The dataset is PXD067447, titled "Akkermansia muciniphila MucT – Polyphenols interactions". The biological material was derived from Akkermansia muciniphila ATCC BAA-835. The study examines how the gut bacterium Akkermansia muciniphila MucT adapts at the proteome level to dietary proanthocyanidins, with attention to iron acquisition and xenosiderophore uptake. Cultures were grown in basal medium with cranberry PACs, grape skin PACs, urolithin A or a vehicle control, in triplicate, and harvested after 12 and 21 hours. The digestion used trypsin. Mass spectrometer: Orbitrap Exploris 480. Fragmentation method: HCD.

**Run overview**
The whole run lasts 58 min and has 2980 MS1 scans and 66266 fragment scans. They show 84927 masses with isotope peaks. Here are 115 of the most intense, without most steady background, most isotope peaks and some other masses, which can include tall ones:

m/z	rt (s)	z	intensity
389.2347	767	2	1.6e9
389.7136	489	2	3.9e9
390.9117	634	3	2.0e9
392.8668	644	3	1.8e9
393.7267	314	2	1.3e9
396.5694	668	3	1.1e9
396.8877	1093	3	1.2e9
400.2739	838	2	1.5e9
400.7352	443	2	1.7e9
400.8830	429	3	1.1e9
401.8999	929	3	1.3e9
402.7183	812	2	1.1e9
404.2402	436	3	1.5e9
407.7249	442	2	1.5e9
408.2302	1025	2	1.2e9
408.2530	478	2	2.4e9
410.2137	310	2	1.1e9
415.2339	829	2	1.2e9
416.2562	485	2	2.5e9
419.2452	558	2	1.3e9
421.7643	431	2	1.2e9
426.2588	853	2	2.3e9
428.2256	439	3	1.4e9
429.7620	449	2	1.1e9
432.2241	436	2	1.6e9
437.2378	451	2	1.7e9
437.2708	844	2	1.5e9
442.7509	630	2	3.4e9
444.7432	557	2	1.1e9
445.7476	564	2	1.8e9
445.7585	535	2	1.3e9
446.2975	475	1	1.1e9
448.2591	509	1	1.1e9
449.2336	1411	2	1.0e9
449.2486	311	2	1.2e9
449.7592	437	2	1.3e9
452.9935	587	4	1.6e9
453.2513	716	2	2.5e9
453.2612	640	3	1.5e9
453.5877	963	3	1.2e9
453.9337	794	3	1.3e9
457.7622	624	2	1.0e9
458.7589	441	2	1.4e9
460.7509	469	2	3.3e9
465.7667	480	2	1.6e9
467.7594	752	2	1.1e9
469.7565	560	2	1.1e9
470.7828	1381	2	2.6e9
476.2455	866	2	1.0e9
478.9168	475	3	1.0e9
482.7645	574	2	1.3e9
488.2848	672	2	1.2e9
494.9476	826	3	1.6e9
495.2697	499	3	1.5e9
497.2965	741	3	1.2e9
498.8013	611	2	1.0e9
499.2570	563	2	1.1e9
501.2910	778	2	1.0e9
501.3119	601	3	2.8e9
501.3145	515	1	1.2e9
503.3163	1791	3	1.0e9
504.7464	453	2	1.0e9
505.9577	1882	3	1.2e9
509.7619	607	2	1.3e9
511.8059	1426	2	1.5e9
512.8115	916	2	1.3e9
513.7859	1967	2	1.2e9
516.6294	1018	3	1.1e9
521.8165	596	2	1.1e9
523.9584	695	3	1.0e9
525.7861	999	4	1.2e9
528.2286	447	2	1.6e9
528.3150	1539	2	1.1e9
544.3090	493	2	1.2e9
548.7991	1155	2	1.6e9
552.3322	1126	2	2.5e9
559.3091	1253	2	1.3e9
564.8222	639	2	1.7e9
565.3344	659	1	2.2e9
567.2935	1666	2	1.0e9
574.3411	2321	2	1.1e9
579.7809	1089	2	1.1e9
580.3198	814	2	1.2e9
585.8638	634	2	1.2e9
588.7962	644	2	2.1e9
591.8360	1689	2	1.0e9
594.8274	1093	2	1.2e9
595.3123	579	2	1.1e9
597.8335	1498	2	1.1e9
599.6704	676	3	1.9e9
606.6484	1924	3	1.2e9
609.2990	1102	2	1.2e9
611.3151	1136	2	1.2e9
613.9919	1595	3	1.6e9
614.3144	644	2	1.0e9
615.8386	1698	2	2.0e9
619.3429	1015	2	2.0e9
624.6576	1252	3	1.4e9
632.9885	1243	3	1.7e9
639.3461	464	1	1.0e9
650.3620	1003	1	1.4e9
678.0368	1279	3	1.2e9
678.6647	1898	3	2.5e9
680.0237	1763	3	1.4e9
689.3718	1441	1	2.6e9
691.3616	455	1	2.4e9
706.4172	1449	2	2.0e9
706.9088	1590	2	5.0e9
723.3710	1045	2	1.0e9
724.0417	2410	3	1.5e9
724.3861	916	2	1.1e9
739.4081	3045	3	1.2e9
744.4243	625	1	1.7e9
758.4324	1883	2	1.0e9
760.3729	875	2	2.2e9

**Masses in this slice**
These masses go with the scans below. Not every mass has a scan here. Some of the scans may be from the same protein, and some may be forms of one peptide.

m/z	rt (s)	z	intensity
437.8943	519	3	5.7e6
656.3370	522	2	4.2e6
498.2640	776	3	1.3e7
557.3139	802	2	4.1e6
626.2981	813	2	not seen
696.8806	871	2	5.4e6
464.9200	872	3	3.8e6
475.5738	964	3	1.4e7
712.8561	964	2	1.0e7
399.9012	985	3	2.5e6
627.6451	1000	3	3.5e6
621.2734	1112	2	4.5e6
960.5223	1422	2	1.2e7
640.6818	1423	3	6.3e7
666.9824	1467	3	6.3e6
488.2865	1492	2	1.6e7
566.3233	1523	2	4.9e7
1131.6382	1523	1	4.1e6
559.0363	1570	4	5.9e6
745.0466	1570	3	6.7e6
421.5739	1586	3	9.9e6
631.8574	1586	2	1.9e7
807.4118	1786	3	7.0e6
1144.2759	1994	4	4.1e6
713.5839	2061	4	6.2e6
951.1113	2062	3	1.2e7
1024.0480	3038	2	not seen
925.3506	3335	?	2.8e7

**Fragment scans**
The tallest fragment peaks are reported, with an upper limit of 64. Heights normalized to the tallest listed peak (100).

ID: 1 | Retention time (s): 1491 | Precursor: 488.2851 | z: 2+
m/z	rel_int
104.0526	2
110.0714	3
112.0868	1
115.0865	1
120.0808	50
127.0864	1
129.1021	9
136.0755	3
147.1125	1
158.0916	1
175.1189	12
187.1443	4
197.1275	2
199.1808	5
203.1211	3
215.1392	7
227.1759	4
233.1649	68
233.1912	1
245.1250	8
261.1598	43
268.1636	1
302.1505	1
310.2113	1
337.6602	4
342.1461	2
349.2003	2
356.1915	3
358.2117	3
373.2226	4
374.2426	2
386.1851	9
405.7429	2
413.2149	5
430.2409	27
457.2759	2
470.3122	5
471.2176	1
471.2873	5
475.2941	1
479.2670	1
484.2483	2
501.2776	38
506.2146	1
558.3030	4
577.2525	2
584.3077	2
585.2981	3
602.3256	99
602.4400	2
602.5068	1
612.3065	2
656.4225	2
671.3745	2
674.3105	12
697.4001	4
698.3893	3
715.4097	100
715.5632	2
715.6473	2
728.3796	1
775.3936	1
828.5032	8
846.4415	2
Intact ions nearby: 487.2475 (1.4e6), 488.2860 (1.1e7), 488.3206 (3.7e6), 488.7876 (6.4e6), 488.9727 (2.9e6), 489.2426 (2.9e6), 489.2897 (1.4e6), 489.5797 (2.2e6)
Best candidate: FLITAGPTR
Estimated confidence: 99%
Source protein: Phosphopantothenate--cysteine ligase (Amuc_0471, B2UNT9)
Interpreted peaks: 715.4097 y(7), 602.3256 y(6), 233.1649 a(2), 120.0808 F immonium, 261.1598 b(2), 501.2776 y(5), 430.2409 y(4), 175.1189 y(1), 215.1392 int(IT), 413.2149 y(4)-NH3, 199.1808 int(LI-CO), 373.2226 y(3), 227.1759 int(LI), 187.1443 int(IT-CO), 697.4001 y(7)-H2O, 358.2117 y(7)++, 356.1915 y(3)-NH3, 698.3893 y(7)-NH3, 585.2981 y(6)-NH3, 374.2426 b(3), 349.2003 y(7)-H2O++, 197.1275 int(IT-H2O), 484.2483 y(5)-NH3, 457.2759 b(4)-H2O, 405.7429 y(8)-H2O++, 112.0868 R-NH3 immonium, 158.0916 y(1)-NH3, 475.2941 b(4)

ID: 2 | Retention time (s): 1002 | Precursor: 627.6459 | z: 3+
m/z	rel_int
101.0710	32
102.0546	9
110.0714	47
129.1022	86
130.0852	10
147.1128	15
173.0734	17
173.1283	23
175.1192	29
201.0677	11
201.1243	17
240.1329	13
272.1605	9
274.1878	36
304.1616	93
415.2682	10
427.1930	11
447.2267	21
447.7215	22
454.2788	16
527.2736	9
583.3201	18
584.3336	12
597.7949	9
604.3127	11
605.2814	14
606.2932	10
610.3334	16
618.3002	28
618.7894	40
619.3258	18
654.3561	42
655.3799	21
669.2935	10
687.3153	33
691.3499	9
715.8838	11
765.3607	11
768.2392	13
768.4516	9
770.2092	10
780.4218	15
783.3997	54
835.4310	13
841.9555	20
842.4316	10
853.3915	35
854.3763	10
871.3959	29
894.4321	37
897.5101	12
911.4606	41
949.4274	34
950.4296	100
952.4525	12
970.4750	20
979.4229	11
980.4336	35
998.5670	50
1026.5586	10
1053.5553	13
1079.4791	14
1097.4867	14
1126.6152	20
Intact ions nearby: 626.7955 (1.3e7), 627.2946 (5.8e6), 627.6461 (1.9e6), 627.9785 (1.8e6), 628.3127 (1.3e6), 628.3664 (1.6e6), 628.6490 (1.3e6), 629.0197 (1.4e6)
Best candidate: [Delta:H(2)C(2)]-CAQKTEPSVQEAEAHVK
Estimated confidence: 70%
Source protein: Probable endolytic peptidoglycan transglycosylase RlpA (rlpA, B2UQM0), if the peptide is right
Interpreted peaks: 129.1022 y(1)-H2O, 783.3997 y(7), 110.0714 H immonium, 654.3561 y(6), 911.4606 y(8), 894.4321 y(8)-NH3, 853.3915 b(8)-H2O, 687.3153 b(6), 101.0710 Q immonium, 871.3959 b(8), 447.7215 y(8)-NH3++, 447.2267 y(8)-H2O++, 970.4750 b(9), 583.3201 y(5), 173.0734 a(2), 454.2788 y(4), 147.1128 y(1), 605.2814 b(11)-H2O++, 952.4525 b(9)-H2O, 427.1930 b(8)-H2O++, 201.0677 b(2), 854.3763 b(8)-NH3, 130.0852 y(1)-NH3, 669.2935 b(6)-H2O, 102.0546 E immonium

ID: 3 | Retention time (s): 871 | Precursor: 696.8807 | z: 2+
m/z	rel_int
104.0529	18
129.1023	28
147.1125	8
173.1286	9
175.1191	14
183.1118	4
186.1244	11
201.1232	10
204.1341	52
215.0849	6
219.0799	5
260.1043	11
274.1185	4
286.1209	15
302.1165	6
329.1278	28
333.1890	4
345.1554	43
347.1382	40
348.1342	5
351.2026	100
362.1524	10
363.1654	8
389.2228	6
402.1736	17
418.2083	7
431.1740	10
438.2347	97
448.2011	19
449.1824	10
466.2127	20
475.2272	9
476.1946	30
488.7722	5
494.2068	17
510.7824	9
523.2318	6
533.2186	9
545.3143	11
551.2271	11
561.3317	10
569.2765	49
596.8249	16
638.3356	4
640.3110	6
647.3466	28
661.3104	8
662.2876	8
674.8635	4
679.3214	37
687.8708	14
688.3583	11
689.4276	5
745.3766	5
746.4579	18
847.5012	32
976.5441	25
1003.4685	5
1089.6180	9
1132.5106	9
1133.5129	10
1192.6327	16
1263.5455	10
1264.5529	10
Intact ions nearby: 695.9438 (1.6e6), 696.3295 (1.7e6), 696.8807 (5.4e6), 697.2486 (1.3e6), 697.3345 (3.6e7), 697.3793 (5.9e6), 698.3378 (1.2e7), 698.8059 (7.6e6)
Best candidate: VTCLETGKSTVVR
Estimated confidence: 99%
Source protein: Probable endolytic peptidoglycan transglycosylase RlpA (rlpA, B2UQM0)
Interpreted peaks: 847.5012 y(8), 647.3466 y(12)++, 976.5441 y(9), 746.4579 y(7), 1192.6327 y(11), 596.8249 y(11)++, 286.1209 b(3)-H2O, 687.8708 precursor-H2O++, 175.1191 y(1), 545.3143 y(10)++, 688.3583 precursor-NH3++, 201.1232 b(2), 561.3317 y(5), 173.1286 a(2), 1089.6180 y(10), 1003.4685 b(10)-NH3, 488.7722 y(9)++, 689.4276 y(6), 638.3356 y(12)-H2O++, 183.1118 b(2)-H2O

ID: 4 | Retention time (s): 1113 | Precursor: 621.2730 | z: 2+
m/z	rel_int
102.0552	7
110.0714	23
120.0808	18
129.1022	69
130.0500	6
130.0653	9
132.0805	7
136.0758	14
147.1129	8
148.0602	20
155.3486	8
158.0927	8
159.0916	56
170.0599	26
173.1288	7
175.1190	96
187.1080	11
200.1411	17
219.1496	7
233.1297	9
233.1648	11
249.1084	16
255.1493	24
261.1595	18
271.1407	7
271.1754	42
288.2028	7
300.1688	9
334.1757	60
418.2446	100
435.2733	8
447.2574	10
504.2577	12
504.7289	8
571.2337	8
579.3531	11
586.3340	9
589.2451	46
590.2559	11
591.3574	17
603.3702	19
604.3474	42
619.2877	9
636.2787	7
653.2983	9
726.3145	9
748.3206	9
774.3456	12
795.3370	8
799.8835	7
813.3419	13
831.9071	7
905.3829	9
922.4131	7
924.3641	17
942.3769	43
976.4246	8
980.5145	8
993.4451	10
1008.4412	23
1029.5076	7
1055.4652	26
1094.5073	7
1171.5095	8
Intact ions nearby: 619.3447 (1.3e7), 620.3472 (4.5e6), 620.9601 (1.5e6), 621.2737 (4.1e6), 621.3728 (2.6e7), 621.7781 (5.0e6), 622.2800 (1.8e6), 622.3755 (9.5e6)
Best candidate: WLESHPGDATE
Estimated confidence: 90%
Source protein: tRNA (guanine-N(1)-)-methyltransferase (trmD, B2UMD8)
Interpreted peaks: 159.0916 W immonium, 589.2451 y(6), 942.3769 y(9), 1055.4652 y(10), 110.0714 H immonium, 148.0602 y(1), 924.3641 y(9)-H2O, 249.1084 y(2), 813.3419 y(8), 993.4451 b(9), 300.1688 b(2), 726.3145 y(7), 653.2983 b(5), 795.3370 y(8)-H2O, 571.2337 y(6)-H2O, 922.4131 b(8), 1094.5073 b(10), 102.0552 E immonium, 130.0500 y(1)-H2O

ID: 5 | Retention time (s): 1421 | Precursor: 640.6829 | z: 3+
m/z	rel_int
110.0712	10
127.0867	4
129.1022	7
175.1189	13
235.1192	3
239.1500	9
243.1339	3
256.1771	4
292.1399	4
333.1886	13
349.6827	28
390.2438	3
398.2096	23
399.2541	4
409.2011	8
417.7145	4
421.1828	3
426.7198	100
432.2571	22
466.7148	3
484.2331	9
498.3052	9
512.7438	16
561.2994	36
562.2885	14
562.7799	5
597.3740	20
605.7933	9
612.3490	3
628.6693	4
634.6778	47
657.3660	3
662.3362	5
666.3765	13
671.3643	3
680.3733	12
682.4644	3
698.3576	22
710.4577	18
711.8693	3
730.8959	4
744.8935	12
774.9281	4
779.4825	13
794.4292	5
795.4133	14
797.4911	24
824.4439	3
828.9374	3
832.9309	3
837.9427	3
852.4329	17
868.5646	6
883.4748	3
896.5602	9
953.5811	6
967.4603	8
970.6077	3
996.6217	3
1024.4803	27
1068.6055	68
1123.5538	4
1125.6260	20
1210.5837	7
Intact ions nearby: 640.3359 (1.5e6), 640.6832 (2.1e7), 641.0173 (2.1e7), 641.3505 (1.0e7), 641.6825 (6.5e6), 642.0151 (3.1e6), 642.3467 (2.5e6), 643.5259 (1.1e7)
Best candidate: VRLEVISVGDGPHEVSAR
Estimated confidence: 99%
Source protein: Probable endolytic peptidoglycan transglycosylase RlpA (rlpA, B2UQM0)
Interpreted peaks: 426.7198 y(8)++, 1068.6055 b(10), 634.6778 precursor-H2O+++, 561.2994 y(5), 349.6827 y(6)++, 1024.4803 y(10), 797.4911 b(7), 398.2096 y(7)++, 698.3576 y(6), 432.2571 y(4), 597.3740 b(5), 1125.6260 b(11), 710.4577 b(6), 852.4329 y(8), 512.7438 y(10)++, 795.4133 y(7), 779.4825 b(7)-H2O, 175.1189 y(1), 333.1886 y(3), 744.8935 b(14)++, 680.3733 b(13)++, 110.0712 H immonium, 498.3052 b(4), 484.2331 y(9)++, 605.7933 y(12)++, 239.1500 b(2)-NH3, 896.5602 b(8), 967.4603 y(9), 1210.5837 y(12), 868.5646 a(8), 953.5811 b(9), 794.4292 b(15)++, 662.3362 y(13)++, 417.7145 y(8)-H2O++, 1123.5538 y(11), 256.1771 b(2), 292.1399 int(GPH), 390.2438 b(7)-H2O++, 832.9309 y(16)++, 711.8693 y(14)++, 837.9427 b(16)++, 235.1192 int(PH), 682.4644 a(6), 671.3643 b(13)-H2O++, 828.9374 b(16)-H2O++, 421.1828 int(GPHE), 243.1339 int(LE)

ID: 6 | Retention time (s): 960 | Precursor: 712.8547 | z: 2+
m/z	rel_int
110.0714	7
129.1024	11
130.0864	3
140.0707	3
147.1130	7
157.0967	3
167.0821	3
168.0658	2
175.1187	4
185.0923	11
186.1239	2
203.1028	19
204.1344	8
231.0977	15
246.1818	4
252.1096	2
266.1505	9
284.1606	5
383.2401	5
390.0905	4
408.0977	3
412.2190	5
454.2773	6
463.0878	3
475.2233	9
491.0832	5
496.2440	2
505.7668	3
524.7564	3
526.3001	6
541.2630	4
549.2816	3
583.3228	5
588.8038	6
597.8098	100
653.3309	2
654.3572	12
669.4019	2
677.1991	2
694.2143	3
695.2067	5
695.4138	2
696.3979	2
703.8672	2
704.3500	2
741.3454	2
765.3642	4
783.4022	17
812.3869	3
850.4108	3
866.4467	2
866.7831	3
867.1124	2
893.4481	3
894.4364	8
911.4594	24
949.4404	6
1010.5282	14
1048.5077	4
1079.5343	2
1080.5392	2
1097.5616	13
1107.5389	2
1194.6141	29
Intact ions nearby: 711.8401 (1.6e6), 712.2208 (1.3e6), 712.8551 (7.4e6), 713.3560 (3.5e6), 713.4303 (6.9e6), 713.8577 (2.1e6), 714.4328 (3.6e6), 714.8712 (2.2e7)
Best candidate: TEPSVQEAEAHVK
Estimated confidence: 99%
Source protein: Probable endolytic peptidoglycan transglycosylase RlpA (rlpA, B2UQM0)
Interpreted peaks: 597.8098 y(11)++, 1194.6141 y(11), 911.4594 y(8), 203.1028 a(2), 783.4022 y(7), 231.0977 b(2), 1010.5282 y(9), 1097.5616 y(10), 654.3572 y(6), 129.1024 y(1)-H2O, 185.0923 int(PS), 266.1505 int(PSV-H2O), 894.4364 y(8)-NH3, 147.1130 y(1), 110.0714 H immonium, 588.8038 y(11)-H2O++, 454.2773 y(4), 412.2190 int(PSVQ), 383.2401 y(3), 583.3228 y(5), 284.1606 int(PSV), 246.1818 y(2), 541.2630 int(PSVQE), 167.0821 int(PS-H2O), 505.7668 y(9)++, 893.4481 y(8)-H2O, 549.2816 y(10)++, 157.0967 int(PS-CO), 130.0864 y(1)-NH3, 496.2440 b(5)-H2O, 653.3309 y(12)-H2O++, 1080.5392 y(10)-NH3

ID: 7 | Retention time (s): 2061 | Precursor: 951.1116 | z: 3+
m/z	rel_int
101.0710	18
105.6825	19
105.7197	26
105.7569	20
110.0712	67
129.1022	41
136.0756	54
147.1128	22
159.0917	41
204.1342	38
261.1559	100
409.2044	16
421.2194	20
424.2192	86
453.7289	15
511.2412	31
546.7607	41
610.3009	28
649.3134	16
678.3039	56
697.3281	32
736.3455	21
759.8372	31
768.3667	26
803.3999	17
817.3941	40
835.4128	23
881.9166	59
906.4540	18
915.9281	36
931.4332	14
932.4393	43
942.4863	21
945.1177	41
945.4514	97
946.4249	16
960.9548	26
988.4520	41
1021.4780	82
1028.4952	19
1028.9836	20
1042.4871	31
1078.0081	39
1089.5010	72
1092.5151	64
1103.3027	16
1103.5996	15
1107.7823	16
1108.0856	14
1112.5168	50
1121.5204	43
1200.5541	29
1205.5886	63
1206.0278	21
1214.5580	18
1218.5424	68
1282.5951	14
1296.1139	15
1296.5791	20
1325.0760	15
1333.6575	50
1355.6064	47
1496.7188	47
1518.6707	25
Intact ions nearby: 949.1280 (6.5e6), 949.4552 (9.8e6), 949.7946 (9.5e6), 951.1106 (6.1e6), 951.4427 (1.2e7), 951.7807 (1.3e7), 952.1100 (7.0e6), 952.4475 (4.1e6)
Best candidate: RYTPMSVADALQYHETGYASWYGGK
Estimated confidence: 99%
Source protein: Probable endolytic peptidoglycan transglycosylase RlpA (rlpA, B2UQM0)
Interpreted peaks: 261.1559 y(3), 424.2192 y(4), 1021.4780 b(9), 1089.5010 y(10), 1218.5424 y(11), 110.0712 H immonium, 1092.5151 b(10), 1205.5886 b(11), 881.9166 b(15)++, 678.3039 y(12)++, 136.0756 Y immonium, 1333.6575 b(12), 1112.5168 b(20)-H2O++, 1496.7188 b(13), 1355.6064 y(12), 932.4393 b(16)++, 1121.5204 b(20)++, 159.0917 W immonium, 129.1022 y(1)-H2O, 546.7607 b(10)++, 988.4520 y(9), 817.3941 b(14)++, 1078.0081 b(19)++, 204.1342 y(2), 915.9281 y(16)++, 697.3281 y(6), 511.2412 b(9)++, 1042.4871 b(18)++, 759.8372 y(13)++, 610.3009 y(5), 768.3667 y(7), 960.9548 b(17)++, 1518.6707 y(13), 835.4128 b(7), 147.1128 y(1), 736.3455 b(6), 421.2194 b(3), 1214.5580 b(21)++, 101.0710 Q immonium, 906.4540 b(8), 649.3134 b(5), 409.2044 b(7)-H2O++, 453.7289 b(8)++, 931.4332 y(8)

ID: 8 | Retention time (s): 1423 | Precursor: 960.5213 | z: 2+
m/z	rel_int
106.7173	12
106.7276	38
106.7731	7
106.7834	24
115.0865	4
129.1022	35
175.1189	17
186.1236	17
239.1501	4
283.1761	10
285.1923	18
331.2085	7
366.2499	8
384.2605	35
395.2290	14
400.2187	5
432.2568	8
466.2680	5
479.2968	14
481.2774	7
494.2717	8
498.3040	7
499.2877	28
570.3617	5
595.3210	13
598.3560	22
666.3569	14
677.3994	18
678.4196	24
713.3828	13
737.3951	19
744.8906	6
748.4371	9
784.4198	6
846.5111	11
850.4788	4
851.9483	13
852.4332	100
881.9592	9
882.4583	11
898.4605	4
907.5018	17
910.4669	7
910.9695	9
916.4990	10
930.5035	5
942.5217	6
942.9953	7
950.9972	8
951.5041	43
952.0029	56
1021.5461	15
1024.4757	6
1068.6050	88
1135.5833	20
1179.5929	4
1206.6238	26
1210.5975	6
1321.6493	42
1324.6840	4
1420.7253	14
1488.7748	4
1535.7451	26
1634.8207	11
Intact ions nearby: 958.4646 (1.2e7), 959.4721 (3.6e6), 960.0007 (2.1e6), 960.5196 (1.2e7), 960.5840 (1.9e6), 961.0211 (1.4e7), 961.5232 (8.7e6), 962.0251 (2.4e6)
Same neutral mass as scan 5, in a different charge state and at about the same time. The peaks in common include that scan's b(4), b(10), b(14)++, y(1), y(4), y(8), y(10) and y(12).
Best candidate: VRLEVISVGDGPHEVSAR
Estimated confidence: 90%
Source protein: Probable endolytic peptidoglycan transglycosylase RlpA (rlpA, B2UQM0)
Interpreted peaks: 852.4332 y(8), 1068.6050 b(10), 952.0029 precursor-NH3++, 951.5041 precursor-H2O++, 175.1189 y(1), 910.9695 y(17)++, 432.2568 y(4), 481.2774 b(4)-NH3, 498.3040 b(4), 1210.5975 y(12), 1024.4757 y(10), 744.8906 b(14)++, 239.1501 b(2)-NH3, 1488.7748 b(14)
Probably mixed in: VGKVDVDANNGLAATYGVR, 2+, precursor 960.01. Ions: 285.1923 b(3), 331.2085 y(3), 384.2605 b(4), 494.2717 y(4), 499.2877 b(5), 595.3210 y(5), 598.3560 b(6), 666.3569 y(6), 713.3828 b(7), 737.3951 y(7), 784.4198 b(8), 850.4788 y(8), 898.4605 b(9), 907.5018 y(9), 1021.5461 y(10), 1135.5833 y(11), 1206.6238 y(12), 1321.6493 y(13), 1324.6840 b(14), 1420.7253 y(14), 1535.7451 y(15), 1634.8207 y(16)

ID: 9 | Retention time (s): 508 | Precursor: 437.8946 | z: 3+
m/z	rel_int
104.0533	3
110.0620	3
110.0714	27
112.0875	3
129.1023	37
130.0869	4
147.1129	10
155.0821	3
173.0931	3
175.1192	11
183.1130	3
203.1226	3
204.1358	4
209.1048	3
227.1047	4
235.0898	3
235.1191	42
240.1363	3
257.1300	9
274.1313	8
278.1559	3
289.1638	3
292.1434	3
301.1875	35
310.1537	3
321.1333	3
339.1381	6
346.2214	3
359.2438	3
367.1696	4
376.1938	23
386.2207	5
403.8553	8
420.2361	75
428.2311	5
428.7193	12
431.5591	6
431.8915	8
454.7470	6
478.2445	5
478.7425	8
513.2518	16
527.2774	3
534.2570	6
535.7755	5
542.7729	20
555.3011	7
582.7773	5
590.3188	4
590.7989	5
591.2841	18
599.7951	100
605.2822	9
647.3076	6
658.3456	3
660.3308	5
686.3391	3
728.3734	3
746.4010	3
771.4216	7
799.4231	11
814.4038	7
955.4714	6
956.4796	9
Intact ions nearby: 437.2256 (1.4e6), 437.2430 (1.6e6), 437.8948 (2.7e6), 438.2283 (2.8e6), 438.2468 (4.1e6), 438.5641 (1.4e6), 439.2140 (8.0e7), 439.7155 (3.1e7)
Best candidate: INNRGPFHSNR
Estimated confidence: 99%
Source protein: Probable endolytic peptidoglycan transglycosylase RlpA (rlpA, B2UQM0)
Interpreted peaks: 599.7951 y(10)++, 110.0714 H immonium, 376.1938 y(3), 542.7729 y(9)++, 591.2841 y(10)-NH3++, 513.2518 y(4), 175.1192 y(1), 799.4231 b(7), 257.1300 y(4)++, 431.8915 precursor-H2O+++, 814.4038 y(7), 555.3011 b(5), 534.2570 y(9)-NH3++, 660.3308 y(5), 590.7989 y(10)-H2O++, 289.1638 y(2), 112.0875 R-NH3 immonium, 278.1559 b(5)++, 155.0821 int(GP)

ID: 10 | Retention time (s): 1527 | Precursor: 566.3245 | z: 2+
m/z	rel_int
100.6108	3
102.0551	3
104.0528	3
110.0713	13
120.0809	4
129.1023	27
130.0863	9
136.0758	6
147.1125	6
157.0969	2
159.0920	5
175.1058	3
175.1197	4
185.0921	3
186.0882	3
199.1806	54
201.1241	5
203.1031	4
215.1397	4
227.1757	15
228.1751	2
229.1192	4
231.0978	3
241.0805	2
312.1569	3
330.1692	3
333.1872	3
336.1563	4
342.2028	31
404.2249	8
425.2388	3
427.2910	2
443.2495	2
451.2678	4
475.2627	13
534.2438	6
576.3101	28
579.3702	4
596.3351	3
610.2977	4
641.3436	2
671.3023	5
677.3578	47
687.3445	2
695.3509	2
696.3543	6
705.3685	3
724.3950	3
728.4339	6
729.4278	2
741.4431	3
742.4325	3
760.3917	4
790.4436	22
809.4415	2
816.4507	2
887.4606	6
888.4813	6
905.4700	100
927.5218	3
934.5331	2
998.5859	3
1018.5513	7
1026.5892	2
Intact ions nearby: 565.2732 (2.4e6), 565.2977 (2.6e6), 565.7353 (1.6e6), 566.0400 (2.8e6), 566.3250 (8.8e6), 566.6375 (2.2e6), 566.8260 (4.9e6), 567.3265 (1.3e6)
Best candidate: LIDLTTAAASR
Estimated confidence: 99%
Source protein: Probable endolytic peptidoglycan transglycosylase RlpA (rlpA, B2UQM0)
Interpreted peaks: 905.4700 y(9), 199.1806 a(2), 677.3578 y(7), 342.2028 b(3), 576.3101 y(6), 790.4436 y(8), 227.1757 b(2), 475.2627 y(5), 404.2249 y(4), 1018.5513 y(10), 887.4606 y(9)-H2O, 201.1241 int(ID-CO), 229.1192 int(ID), 175.1197 y(1), 203.1031 int(TT), 215.1397 int(LT), 333.1872 y(3), 185.0921 int(TT-H2O), 330.1692 int(DLT), 175.1058 int(TT-CO), 312.1569 int(DLT-H2O), 443.2495 int(IDLT)

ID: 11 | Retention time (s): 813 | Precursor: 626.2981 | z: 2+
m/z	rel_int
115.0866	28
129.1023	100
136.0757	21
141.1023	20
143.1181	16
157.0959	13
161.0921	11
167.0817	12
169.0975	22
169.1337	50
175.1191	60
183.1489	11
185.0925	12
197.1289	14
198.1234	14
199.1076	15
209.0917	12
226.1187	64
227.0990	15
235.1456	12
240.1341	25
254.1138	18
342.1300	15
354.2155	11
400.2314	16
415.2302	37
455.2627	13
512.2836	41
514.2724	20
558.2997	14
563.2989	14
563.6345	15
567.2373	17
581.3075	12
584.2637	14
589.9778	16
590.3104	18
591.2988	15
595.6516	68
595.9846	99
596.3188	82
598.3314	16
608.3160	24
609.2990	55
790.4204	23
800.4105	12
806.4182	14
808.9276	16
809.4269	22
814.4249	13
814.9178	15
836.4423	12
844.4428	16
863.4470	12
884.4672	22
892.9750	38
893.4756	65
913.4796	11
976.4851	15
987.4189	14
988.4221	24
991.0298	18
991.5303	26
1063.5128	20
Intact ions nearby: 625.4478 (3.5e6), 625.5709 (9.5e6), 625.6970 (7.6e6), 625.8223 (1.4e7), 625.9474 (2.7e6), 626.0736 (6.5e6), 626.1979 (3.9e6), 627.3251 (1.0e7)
Best candidate: TSSGEYINPQR
Estimated confidence: 90%
Source protein: Probable endolytic peptidoglycan transglycosylase RlpA (rlpA, B2UQM0)
Interpreted peaks: 175.1191 y(1), 790.4204 y(6), 136.0757 Y immonium, 1063.5128 y(9), 514.2724 y(4), 400.2314 y(3), 976.4851 y(8), 161.0921 a(2)

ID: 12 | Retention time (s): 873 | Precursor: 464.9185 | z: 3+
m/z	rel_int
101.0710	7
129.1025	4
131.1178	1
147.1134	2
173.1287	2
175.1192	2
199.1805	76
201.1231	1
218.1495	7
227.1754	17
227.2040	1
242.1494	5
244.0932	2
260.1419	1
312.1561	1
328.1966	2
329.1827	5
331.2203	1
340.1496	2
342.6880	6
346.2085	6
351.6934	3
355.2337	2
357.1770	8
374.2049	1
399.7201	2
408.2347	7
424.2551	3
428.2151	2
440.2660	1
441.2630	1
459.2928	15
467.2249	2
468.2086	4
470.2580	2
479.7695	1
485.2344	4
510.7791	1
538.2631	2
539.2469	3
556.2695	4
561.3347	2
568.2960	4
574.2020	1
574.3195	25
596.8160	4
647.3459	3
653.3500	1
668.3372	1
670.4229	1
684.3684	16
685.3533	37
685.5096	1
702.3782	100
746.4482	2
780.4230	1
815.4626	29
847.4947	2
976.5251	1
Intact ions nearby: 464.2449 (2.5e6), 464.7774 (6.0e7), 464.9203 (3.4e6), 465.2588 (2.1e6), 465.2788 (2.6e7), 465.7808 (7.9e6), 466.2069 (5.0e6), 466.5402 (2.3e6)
The same neutral mass as scan 3, at another charge and at about the same time. Recurring here: scan 3's b(2), y(1), y(5), y(7), y(8), y(9), y(11)++ and y(12)++.
Best candidate: VTCLETGKSTVVR
Estimated confidence: 90%
Source protein: Probable endolytic peptidoglycan transglycosylase RlpA (rlpA, B2UQM0)
Interpreted peaks: 596.8160 y(11)++, 647.3459 y(12)++, 424.2551 y(8)++, 175.1192 y(1), 847.4947 y(8), 173.1287 a(2), 746.4482 y(7), 561.3347 y(5), 479.7695 y(9)-H2O++, 201.1231 b(2), 976.5251 y(9)

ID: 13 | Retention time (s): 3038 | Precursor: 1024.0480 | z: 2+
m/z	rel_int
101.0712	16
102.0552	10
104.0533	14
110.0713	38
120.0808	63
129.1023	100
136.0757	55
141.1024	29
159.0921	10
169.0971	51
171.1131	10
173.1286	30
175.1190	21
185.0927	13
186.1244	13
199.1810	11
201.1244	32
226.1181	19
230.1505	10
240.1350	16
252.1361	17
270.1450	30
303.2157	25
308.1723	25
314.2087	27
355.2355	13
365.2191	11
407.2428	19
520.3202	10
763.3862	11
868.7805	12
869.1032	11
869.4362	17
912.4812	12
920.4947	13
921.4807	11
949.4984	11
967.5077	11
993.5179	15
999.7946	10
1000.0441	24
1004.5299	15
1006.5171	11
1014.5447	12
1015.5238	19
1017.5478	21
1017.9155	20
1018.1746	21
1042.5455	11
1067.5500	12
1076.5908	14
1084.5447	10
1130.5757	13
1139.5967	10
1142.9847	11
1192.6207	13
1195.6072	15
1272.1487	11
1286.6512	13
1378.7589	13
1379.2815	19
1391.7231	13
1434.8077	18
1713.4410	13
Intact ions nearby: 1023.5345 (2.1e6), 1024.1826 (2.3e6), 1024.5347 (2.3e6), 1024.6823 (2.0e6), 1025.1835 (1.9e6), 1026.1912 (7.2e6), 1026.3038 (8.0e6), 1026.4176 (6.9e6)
Best candidate: LRGELSSNLTGRASMGELR
Estimated confidence: 55%
Not ruled out: PGGTNRPVISRPEGNRPSR - 10%
More than one sequence is compatible with the scan.
Source protein: Autotransporter beta-domain protein (AMLFYP55_00298, A0A6N2RBY7), if the peptide is right
Interpreted peaks (top candidate): 175.1190 y(1), 1015.5238 precursor-NH3++, 104.0533 M immonium, 1286.6512 y(12)-H2O, 1391.7231 y(13), 763.3862 y(7), 967.5077 y(18)++, 102.0552 E immonium

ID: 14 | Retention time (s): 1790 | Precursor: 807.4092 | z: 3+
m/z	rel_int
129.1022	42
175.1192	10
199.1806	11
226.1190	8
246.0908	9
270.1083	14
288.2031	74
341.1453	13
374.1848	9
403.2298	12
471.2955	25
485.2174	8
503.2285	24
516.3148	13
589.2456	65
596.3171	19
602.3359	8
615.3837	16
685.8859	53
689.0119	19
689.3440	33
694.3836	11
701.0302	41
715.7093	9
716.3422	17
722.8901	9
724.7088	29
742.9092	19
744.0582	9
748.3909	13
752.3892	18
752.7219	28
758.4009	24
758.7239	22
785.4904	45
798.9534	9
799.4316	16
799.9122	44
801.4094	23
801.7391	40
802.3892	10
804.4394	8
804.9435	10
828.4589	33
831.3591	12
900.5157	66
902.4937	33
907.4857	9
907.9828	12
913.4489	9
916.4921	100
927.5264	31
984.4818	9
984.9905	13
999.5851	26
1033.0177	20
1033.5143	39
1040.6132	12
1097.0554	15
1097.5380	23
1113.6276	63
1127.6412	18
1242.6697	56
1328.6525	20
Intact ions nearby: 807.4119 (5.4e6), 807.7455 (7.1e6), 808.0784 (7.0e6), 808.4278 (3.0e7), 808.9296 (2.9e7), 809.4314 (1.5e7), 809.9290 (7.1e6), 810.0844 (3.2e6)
Best candidate: LNRPDLWRKWLESHPGDATE
Estimated confidence: 60%
Source protein: tRNA (guanine-N(1)-)-methyltransferase (trmD, B2UMD8), if the peptide is right
Interpreted peaks: 916.4921 b(14)++, 589.2456 y(6), 801.7391 precursor-NH3+++, 801.4094 precursor-H2O+++, 596.3171 b(5), 1097.0554 y(18)++, 907.9828 b(14)-NH3++, 804.9435 b(12)++ iso1, 907.4857 b(14)-H2O++, 804.4394 b(12)++
Probably mixed in: AVGPYSLVTQQPLGGK, 2+, precursor 807.94. Ions: 471.2955 y(5), 828.4589 y(8), 927.5264 y(9), 1040.6132 y(10), 1127.6412 y(11)

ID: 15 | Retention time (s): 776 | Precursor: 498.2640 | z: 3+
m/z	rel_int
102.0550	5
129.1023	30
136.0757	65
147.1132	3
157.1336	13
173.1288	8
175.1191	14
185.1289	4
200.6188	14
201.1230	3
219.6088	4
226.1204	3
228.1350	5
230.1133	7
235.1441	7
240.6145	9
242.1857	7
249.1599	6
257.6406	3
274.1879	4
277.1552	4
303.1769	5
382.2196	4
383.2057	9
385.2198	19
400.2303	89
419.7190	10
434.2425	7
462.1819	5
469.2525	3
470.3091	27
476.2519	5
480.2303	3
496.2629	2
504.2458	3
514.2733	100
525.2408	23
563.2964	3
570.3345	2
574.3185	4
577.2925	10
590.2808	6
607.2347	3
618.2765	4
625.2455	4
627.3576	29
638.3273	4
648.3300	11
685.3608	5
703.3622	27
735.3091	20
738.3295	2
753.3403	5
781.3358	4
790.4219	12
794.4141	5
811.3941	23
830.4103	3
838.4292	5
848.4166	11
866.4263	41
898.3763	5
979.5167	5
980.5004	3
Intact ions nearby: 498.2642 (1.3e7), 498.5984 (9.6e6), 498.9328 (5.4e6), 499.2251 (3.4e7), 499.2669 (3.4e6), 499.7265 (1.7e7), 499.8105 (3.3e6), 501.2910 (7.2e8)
Compared with scan 11, this peptide measures about 241.19 Da heavier. Recurring here: scan 11's y(1), y(3), y(4) and y(6).
Best candidate: LKTSSGEYINPQR
Estimated confidence: 98%
Source protein: Probable endolytic peptidoglycan transglycosylase RlpA (rlpA, B2UQM0)
Interpreted peaks: 514.2733 y(4), 400.2303 y(3), 136.0757 Y immonium, 866.4263 b(8), 627.3576 y(5), 703.3622 b(7), 200.6188 y(3)++, 175.1191 y(1), 790.4219 y(6), 848.4166 b(8)-H2O, 383.2057 y(3)-NH3, 242.1857 b(2), 249.1599 int(YI-CO), 979.5167 b(9), 838.4292 a(8), 228.1350 int(IN), 102.0550 E immonium, 303.1769 y(2), 382.2196 y(3)-H2O, 574.3185 b(6), 277.1552 int(YI), 257.6406 y(4)++, 201.1230 y(3)++ iso1, 480.2303 y(8)-NH3++, 226.1204 int(PQ), 496.2629 y(4)-H2O

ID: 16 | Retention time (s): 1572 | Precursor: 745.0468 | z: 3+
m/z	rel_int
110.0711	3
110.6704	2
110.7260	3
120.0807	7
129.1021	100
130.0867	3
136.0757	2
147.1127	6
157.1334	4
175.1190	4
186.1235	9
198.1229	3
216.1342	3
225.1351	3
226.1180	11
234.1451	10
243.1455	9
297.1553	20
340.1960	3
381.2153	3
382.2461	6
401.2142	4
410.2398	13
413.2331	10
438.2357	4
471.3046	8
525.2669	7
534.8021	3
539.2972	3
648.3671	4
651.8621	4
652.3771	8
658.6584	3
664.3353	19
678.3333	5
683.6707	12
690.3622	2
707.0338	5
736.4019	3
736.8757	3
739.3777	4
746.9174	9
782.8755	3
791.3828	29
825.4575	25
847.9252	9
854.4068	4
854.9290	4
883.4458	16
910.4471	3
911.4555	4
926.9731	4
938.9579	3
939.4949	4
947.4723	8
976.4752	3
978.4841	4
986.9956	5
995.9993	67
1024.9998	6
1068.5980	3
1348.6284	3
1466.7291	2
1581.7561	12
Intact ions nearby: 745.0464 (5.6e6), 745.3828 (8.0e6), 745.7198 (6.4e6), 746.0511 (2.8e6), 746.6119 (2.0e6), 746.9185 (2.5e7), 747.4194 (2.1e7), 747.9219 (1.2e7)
Best candidate: GGKPQAIPESERECLISGFSK
Estimated confidence: 99%
Source protein: Thioesterase superfamily protein (Amuc_0310, B2UMU6)
Interpreted peaks: 129.1021 y(1)-H2O, 995.9993 y(18)++, 791.3828 y(14)++, 297.1553 int(PQA), 664.3353 y(18)+++, 883.4458 y(16)++, 410.2398 int(PQAI), 1581.7561 y(14), 226.1180 b(3)-NH3, 234.1451 y(2), 847.9252 y(15)++, 186.1235 int(GK), 243.1455 b(3), 652.3771 b(7), 947.4723 y(17)++, 120.0807 F immonium, 525.2669 y(5), 147.1127 y(1), 986.9956 y(18)-H2O++, 707.0338 y(19)+++, 678.3333 y(12)++, 926.9731 b(18)++, 854.9290 b(16)++, 438.2357 y(4), 739.3777 precursor-NH3+++, 938.9579 y(17)-NH3++, 225.1351 b(3)-H2O, 130.0867 y(1)-NH3, 539.2972 b(6), 381.2153 y(3), 340.1960 b(4), 216.1342 y(2)-H2O, 782.8755 y(14)-NH3++

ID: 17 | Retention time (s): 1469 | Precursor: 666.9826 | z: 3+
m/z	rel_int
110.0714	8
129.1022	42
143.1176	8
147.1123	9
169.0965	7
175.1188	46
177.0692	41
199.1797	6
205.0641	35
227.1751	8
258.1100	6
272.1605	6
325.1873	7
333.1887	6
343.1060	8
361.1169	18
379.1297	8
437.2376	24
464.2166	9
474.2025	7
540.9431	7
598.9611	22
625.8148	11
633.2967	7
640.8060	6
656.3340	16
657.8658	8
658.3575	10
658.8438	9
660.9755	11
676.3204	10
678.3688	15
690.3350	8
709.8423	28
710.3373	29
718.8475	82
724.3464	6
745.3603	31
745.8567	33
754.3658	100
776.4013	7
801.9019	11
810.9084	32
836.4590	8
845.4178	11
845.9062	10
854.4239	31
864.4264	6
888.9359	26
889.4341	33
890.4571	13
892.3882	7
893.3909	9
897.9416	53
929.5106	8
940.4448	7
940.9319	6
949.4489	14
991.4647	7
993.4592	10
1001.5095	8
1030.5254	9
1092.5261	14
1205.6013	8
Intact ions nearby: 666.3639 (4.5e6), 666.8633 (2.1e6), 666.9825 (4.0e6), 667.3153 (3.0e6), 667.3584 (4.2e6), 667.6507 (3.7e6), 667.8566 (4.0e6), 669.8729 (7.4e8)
Best candidate: TCSSLAGEVYDRAEEGRR
Estimated confidence: 99%
Source protein: Glycosyl transferase family 51 (Amuc_1241, B2URI1)
Interpreted peaks: 754.3658 y(13)++, 718.8475 y(12)++, 897.9416 y(16)++, 175.1188 y(1), 177.0692 a(2), 205.0641 b(2), 889.4341 y(16)-NH3++, 745.8567 y(13)-NH3++, 810.9084 y(14)++, 745.3603 y(13)-H2O++, 854.4239 y(15)++, 710.3373 y(12)-NH3++, 709.8423 y(12)-H2O++, 888.9359 y(16)-H2O++, 437.2376 y(7)++, 598.9611 y(16)+++, 361.1169 b(4)-H2O, 949.4489 y(17)++, 801.9019 y(14)-H2O++, 625.8148 y(10)++, 845.4178 y(15)-H2O++, 660.9755 precursor-H2O+++, 845.9062 y(15)-NH3++, 379.1297 b(4), 690.3350 y(11)++, 940.4448 y(17)-H2O++, 633.2967 y(17)+++, 474.2025 b(5)-H2O, 272.1605 int(SLA), 258.1100 int(AGE), 940.9319 y(17)-NH3++
Probably mixed in: FRNFLPPESAR, 2+, precursor 667.36. Ions: 333.1887 y(3), 656.3340 y(6), 678.3688 b(5), 1030.5254 y(9)

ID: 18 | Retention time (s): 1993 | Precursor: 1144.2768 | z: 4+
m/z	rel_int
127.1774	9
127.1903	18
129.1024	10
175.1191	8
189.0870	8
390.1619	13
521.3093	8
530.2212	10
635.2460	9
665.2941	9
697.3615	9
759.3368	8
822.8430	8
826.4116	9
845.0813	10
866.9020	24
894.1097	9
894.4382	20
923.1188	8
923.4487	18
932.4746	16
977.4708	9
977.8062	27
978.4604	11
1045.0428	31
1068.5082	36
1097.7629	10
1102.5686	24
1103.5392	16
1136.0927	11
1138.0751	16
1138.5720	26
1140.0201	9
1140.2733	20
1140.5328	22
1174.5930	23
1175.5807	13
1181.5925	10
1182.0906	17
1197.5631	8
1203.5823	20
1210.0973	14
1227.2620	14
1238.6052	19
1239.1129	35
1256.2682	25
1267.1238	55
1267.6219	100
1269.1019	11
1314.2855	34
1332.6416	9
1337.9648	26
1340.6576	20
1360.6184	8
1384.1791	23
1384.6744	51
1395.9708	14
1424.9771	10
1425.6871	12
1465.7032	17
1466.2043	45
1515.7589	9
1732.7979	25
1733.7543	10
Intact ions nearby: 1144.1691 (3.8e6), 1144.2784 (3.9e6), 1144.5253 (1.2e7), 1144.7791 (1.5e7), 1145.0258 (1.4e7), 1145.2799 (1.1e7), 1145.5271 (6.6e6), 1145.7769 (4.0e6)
Best candidate: not identified

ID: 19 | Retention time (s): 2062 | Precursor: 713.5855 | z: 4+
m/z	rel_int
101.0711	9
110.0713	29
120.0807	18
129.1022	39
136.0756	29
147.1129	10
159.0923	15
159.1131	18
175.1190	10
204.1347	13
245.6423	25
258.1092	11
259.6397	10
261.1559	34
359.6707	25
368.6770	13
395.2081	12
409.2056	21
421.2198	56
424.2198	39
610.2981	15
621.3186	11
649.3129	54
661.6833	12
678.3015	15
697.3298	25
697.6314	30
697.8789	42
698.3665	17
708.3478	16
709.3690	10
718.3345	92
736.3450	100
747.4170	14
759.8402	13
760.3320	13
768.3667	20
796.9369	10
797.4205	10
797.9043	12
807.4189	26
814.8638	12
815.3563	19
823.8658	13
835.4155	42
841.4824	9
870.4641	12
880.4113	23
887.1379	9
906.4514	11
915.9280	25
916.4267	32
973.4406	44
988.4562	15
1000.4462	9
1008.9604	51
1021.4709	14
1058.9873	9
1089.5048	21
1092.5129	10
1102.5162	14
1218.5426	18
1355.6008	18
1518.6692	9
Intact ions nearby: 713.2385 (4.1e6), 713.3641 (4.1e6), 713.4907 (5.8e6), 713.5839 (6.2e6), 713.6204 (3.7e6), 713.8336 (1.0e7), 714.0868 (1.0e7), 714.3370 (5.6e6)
The same neutral mass as scan 7, in a different charge state and at about the same time. The peaks in common include scan 7's y(9), y(10), y(11), y(12), y(12)++, y(13), y(13)++ and y(16)++.
Best candidate: RYTPMSVADALQYHETGYASWYGGK
Estimated confidence: 99%
Source protein: Probable endolytic peptidoglycan transglycosylase RlpA (rlpA, B2UQM0)
Interpreted peaks: 736.3450 b(6), 718.3345 b(6)-H2O, 421.2198 b(3), 649.3129 b(5), 1008.9604 y(18)++, 973.4406 y(17)++, 835.4155 b(7), 424.2198 y(4), 129.1022 y(1)-H2O, 261.1559 y(3), 916.4267 y(16)++ iso1, 110.0713 H immonium, 136.0756 Y immonium, 807.4189 a(7), 697.3298 y(6), 359.6707 b(6)-H2O++, 915.9280 y(16)++, 880.4113 y(15)++, 1089.5048 y(10), 409.2056 b(7)-H2O++, 768.3667 y(7), 815.3563 y(14)-NH3++, 1218.5426 y(11), 1355.6008 y(12), 708.3478 a(6), 159.0923 W immonium, 988.4562 y(9), 678.3015 y(12)++, 610.2981 y(5), 1021.4709 b(9), 368.6770 b(6)++, 759.8402 y(13)++, 204.1347 y(2), 823.8658 y(14)++, 814.8638 y(14)-H2O++, 258.1092 int(ADA), 906.4514 b(8), 621.3186 a(5), 147.1129 y(1), 259.6397 b(4)++, 1092.5129 b(10), 1518.6692 y(13), 1000.4462 y(18)-NH3++, 101.0711 Q immonium

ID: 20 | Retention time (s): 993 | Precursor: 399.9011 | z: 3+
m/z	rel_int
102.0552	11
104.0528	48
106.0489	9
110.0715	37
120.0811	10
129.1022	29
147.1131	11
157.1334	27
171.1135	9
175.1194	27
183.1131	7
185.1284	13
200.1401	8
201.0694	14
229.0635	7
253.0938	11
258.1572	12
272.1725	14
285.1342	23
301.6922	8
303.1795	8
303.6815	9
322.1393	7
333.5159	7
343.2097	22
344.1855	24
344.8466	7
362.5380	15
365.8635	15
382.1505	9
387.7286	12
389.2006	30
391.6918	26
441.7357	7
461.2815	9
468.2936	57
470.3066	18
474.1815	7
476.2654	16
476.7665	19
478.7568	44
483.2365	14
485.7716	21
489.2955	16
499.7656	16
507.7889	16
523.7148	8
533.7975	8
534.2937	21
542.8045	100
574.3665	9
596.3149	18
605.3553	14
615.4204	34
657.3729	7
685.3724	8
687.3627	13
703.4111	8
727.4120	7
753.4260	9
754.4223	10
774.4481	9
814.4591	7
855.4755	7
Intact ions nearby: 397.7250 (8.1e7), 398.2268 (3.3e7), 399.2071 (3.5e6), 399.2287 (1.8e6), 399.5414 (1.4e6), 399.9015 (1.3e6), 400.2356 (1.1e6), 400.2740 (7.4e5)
Best candidate: LNRPDLWRK
Estimated confidence: 98%
Source protein: tRNA (guanine-N(1)-)-methyltransferase (trmD, B2UMD8)
Interpreted peaks: 542.8045 y(8)++, 129.1022 y(1)-H2O, 534.2937 y(8)-NH3++, 596.3149 b(5), 489.2955 y(3), 147.1131 y(1), 533.7975 y(8)-H2O++, 200.1401 a(2), 301.6922 y(4)++, 814.4591 y(6)

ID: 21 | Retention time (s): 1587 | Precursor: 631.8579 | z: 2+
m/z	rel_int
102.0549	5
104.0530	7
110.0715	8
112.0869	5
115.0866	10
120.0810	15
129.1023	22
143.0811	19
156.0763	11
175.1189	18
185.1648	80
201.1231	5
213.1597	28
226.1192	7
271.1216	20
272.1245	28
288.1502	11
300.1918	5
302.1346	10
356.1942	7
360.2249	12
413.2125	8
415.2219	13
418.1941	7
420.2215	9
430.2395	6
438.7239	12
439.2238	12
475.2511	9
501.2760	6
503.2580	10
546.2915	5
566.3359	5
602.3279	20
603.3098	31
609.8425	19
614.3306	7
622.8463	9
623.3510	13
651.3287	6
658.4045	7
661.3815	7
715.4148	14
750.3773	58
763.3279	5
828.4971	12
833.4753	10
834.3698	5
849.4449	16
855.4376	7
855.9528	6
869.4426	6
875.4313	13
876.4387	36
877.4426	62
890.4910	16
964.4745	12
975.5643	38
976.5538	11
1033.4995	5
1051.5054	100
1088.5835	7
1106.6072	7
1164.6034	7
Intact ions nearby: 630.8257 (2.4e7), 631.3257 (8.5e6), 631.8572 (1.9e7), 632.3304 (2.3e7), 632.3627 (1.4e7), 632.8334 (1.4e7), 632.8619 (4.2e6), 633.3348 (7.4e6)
Against scan 1, the neutral mass is about 287.15 Da heavier. Shared peaks include scan 1's y(1), y(4), y(5), y(6) and y(7). Shifted by that mass: scan 1's b(3) to 661.3815 (b(5) here).
Best candidate: MRFLITAGPTR
Estimated confidence: 99%
Source protein: Phosphopantothenate--cysteine ligase (Amuc_0471, B2UNT9)
Interpreted peaks: 975.5643 y(9), 602.3279 y(6), 271.1216 b(2)-NH3, 175.1189 y(1), 890.4910 b(8), 120.0810 F immonium, 715.4148 y(7), 623.3510 precursor-NH3++, 828.4971 y(8), 288.1502 b(2), 833.4753 b(7), 622.8463 precursor-H2O++, 413.2125 y(4)-NH3, 1088.5835 b(10), 418.1941 b(3)-NH3, 661.3815 b(5), 104.0530 M immonium, 226.1192 int(AGP), 356.1942 y(3)-NH3, 501.2760 y(5), 430.2395 y(4), 112.0869 R-NH3 immonium, 566.3359 y(10)++
Probably mixed in: VISDVFGADAAAK, 2+, precursor 632.33. Ions: 213.1597 b(2), 300.1918 b(3), 360.2249 y(4), 415.2219 b(4), 475.2511 y(5), 546.2915 y(6), 603.3098 y(7), 750.3773 y(8), 849.4449 y(9), 964.4745 y(10), 1051.5054 y(11)

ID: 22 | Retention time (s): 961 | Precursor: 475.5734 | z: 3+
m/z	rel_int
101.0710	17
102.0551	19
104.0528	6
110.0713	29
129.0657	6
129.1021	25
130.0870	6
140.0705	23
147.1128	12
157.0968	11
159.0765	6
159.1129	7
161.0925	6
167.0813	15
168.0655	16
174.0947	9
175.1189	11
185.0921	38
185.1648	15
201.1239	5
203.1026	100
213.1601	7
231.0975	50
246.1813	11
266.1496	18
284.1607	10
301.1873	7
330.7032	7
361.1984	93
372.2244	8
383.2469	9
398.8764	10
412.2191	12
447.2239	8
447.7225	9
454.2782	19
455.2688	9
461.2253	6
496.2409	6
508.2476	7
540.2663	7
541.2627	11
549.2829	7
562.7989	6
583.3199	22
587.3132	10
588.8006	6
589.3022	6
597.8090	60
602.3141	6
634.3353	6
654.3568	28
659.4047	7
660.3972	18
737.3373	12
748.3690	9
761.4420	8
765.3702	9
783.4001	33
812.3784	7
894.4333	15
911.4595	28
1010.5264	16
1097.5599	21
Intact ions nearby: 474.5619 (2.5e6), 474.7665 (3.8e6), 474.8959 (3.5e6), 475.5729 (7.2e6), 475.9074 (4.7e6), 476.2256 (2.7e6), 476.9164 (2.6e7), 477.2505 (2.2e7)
Same neutral mass as scan 6, in a different charge state and at about the same time. The peaks in common include that scan's y(5), y(6), y(7), y(8), y(9), y(10), y(10)++ and y(11)++.
Best candidate: TEPSVQEAEAHVK
Estimated confidence: 99%
Source protein: Probable endolytic peptidoglycan transglycosylase RlpA (rlpA, B2UQM0)
Interpreted peaks: 203.1026 a(2), 597.8090 y(11)++, 231.0975 b(2), 185.0921 int(PS), 783.4001 y(7), 110.0713 H immonium, 654.3568 y(6), 911.4595 y(8), 129.1021 y(1)-H2O, 583.3199 y(5), 1097.5599 y(10), 454.2782 y(4), 102.0551 E immonium, 266.1496 int(PSV-H2O), 101.0710 Q immonium, 1010.5264 y(9), 894.4333 y(8)-NH3, 167.0813 int(PS-H2O), 147.1128 y(1), 412.2191 int(PSVQ), 541.2627 int(PSVQE), 246.1813 y(2), 157.0968 int(PS-CO), 398.8764 y(11)+++, 284.1607 int(PSV), 447.7225 y(8)-NH3++, 447.2239 y(8)-H2O++, 549.2829 y(10)++, 589.3022 y(11)-NH3++, 588.8006 y(11)-H2O++, 496.2409 b(5)-H2O, 130.0870 y(1)-NH3

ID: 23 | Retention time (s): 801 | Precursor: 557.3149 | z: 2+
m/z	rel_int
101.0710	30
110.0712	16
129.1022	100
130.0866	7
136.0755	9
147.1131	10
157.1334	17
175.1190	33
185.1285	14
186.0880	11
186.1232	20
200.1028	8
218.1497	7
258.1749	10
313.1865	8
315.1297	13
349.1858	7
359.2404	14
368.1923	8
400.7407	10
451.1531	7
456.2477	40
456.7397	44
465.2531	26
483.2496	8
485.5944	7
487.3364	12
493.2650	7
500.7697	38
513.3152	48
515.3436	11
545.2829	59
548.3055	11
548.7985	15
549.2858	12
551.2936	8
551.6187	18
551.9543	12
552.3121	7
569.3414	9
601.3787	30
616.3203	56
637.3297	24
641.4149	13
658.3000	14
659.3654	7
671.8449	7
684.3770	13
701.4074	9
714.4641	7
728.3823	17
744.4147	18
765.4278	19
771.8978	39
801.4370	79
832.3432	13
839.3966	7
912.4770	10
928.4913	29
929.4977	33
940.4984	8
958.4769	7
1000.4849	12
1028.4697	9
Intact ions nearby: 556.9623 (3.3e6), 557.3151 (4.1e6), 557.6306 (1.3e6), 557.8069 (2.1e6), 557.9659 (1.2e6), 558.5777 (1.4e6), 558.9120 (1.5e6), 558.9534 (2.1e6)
Best candidate: LAQGKAPSWR
Estimated confidence: 99%
Source protein: Phosphopantothenate--cysteine ligase (Amuc_0471, B2UNT9)
Interpreted peaks: 801.4370 y(7), 545.2829 y(4), 616.3203 y(5), 456.7397 y(8)-NH3++, 456.2477 y(8)-H2O++, 500.7697 y(9)++, 929.4977 y(8), 175.1190 y(1), 101.0710 Q immonium, 465.2531 y(8)++, 186.1232 int(GK), 744.4147 y(6), 157.1334 a(2), 548.7985 precursor-NH3++, 185.1285 b(2), 186.0880 int(QG), 548.3055 precursor-H2O++, 912.4770 y(8)-NH3, 569.3414 b(6), 200.1028 int(AQ), 313.1865 b(3), 552.3121 b(6)-NH3

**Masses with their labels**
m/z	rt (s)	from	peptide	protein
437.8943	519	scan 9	INNRGPFHSNR	rlpA
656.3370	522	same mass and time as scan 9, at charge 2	INNRGPFHSNR	rlpA
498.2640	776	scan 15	LKTSSGEYINPQR	rlpA
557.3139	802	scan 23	LAQGKAPSWR	Phosphopantothenate--cysteine ligase (B2UNT9)
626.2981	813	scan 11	TSSGEYINPQR	rlpA
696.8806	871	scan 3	VTCLETGKSTVVR	rlpA
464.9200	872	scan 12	VTCLETGKSTVVR	rlpA
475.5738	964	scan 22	TEPSVQEAEAHVK	rlpA
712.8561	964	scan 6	TEPSVQEAEAHVK	rlpA
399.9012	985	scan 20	LNRPDLWRK	trmD
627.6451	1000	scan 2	[Delta:H(2)C(2)]-CAQKTEPSVQEAEAHVK (uncertain)	rlpA, if the peptide is right
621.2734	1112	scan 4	WLESHPGDATE	trmD
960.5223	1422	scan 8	VRLEVISVGDGPHEVSAR	rlpA
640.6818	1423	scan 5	VRLEVISVGDGPHEVSAR	rlpA
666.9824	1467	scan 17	TCSSLAGEVYDRAEEGRR	Glycosyl transferase family 51 (B2URI1)
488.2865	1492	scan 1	FLITAGPTR	Phosphopantothenate--cysteine ligase (B2UNT9)
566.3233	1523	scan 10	LIDLTTAAASR	rlpA
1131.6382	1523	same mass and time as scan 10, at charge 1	LIDLTTAAASR	rlpA
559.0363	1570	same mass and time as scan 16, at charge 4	GGKPQAIPESERECLISGFSK	Thioesterase superfamily protein (B2UMU6)
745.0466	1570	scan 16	GGKPQAIPESERECLISGFSK	Thioesterase superfamily protein (B2UMU6)
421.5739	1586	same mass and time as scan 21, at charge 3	MRFLITAGPTR	Phosphopantothenate--cysteine ligase (B2UNT9)
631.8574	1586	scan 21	MRFLITAGPTR	Phosphopantothenate--cysteine ligase (B2UNT9)
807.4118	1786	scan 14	LNRPDLWRKWLESHPGDATE (uncertain)	trmD, if the peptide is right
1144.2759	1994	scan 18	unassigned	-
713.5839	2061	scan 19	RYTPMSVADALQYHETGYASWYGGK	rlpA
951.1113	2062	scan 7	RYTPMSVADALQYHETGYASWYGGK	rlpA
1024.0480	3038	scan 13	LRGELSSNLTGRASMGELR (uncertain)	Autotransporter beta-domain protein (A0A6N2RBY7), if the peptide is right
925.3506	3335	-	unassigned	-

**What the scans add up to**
- Scans 1, 21 and 23: 3 peptides of Phosphopantothenate--cysteine ligase (Amuc_0471, B2UNT9). These scans cover residues 4-14 and 211-220 of its 227 residues.
- Scans 3, 5, 6, 7, 8, 9, 10, 11, 12, 15, 19 and 22: 8 peptides of Probable endolytic peptidoglycan transglycosylase RlpA (rlpA, B2UQM0). These scans cover residues 32-44, 54-78, 82-94, 111-145 and 156-173 of its 173 residues. Scan 2 may belong here too.
- Scans 4 and 20: 2 peptides of tRNA (guanine-N(1)-)-methyltransferase (trmD, B2UMD8). These scans cover residues 220-239 of its 239 residues. Scan 14 may belong here too.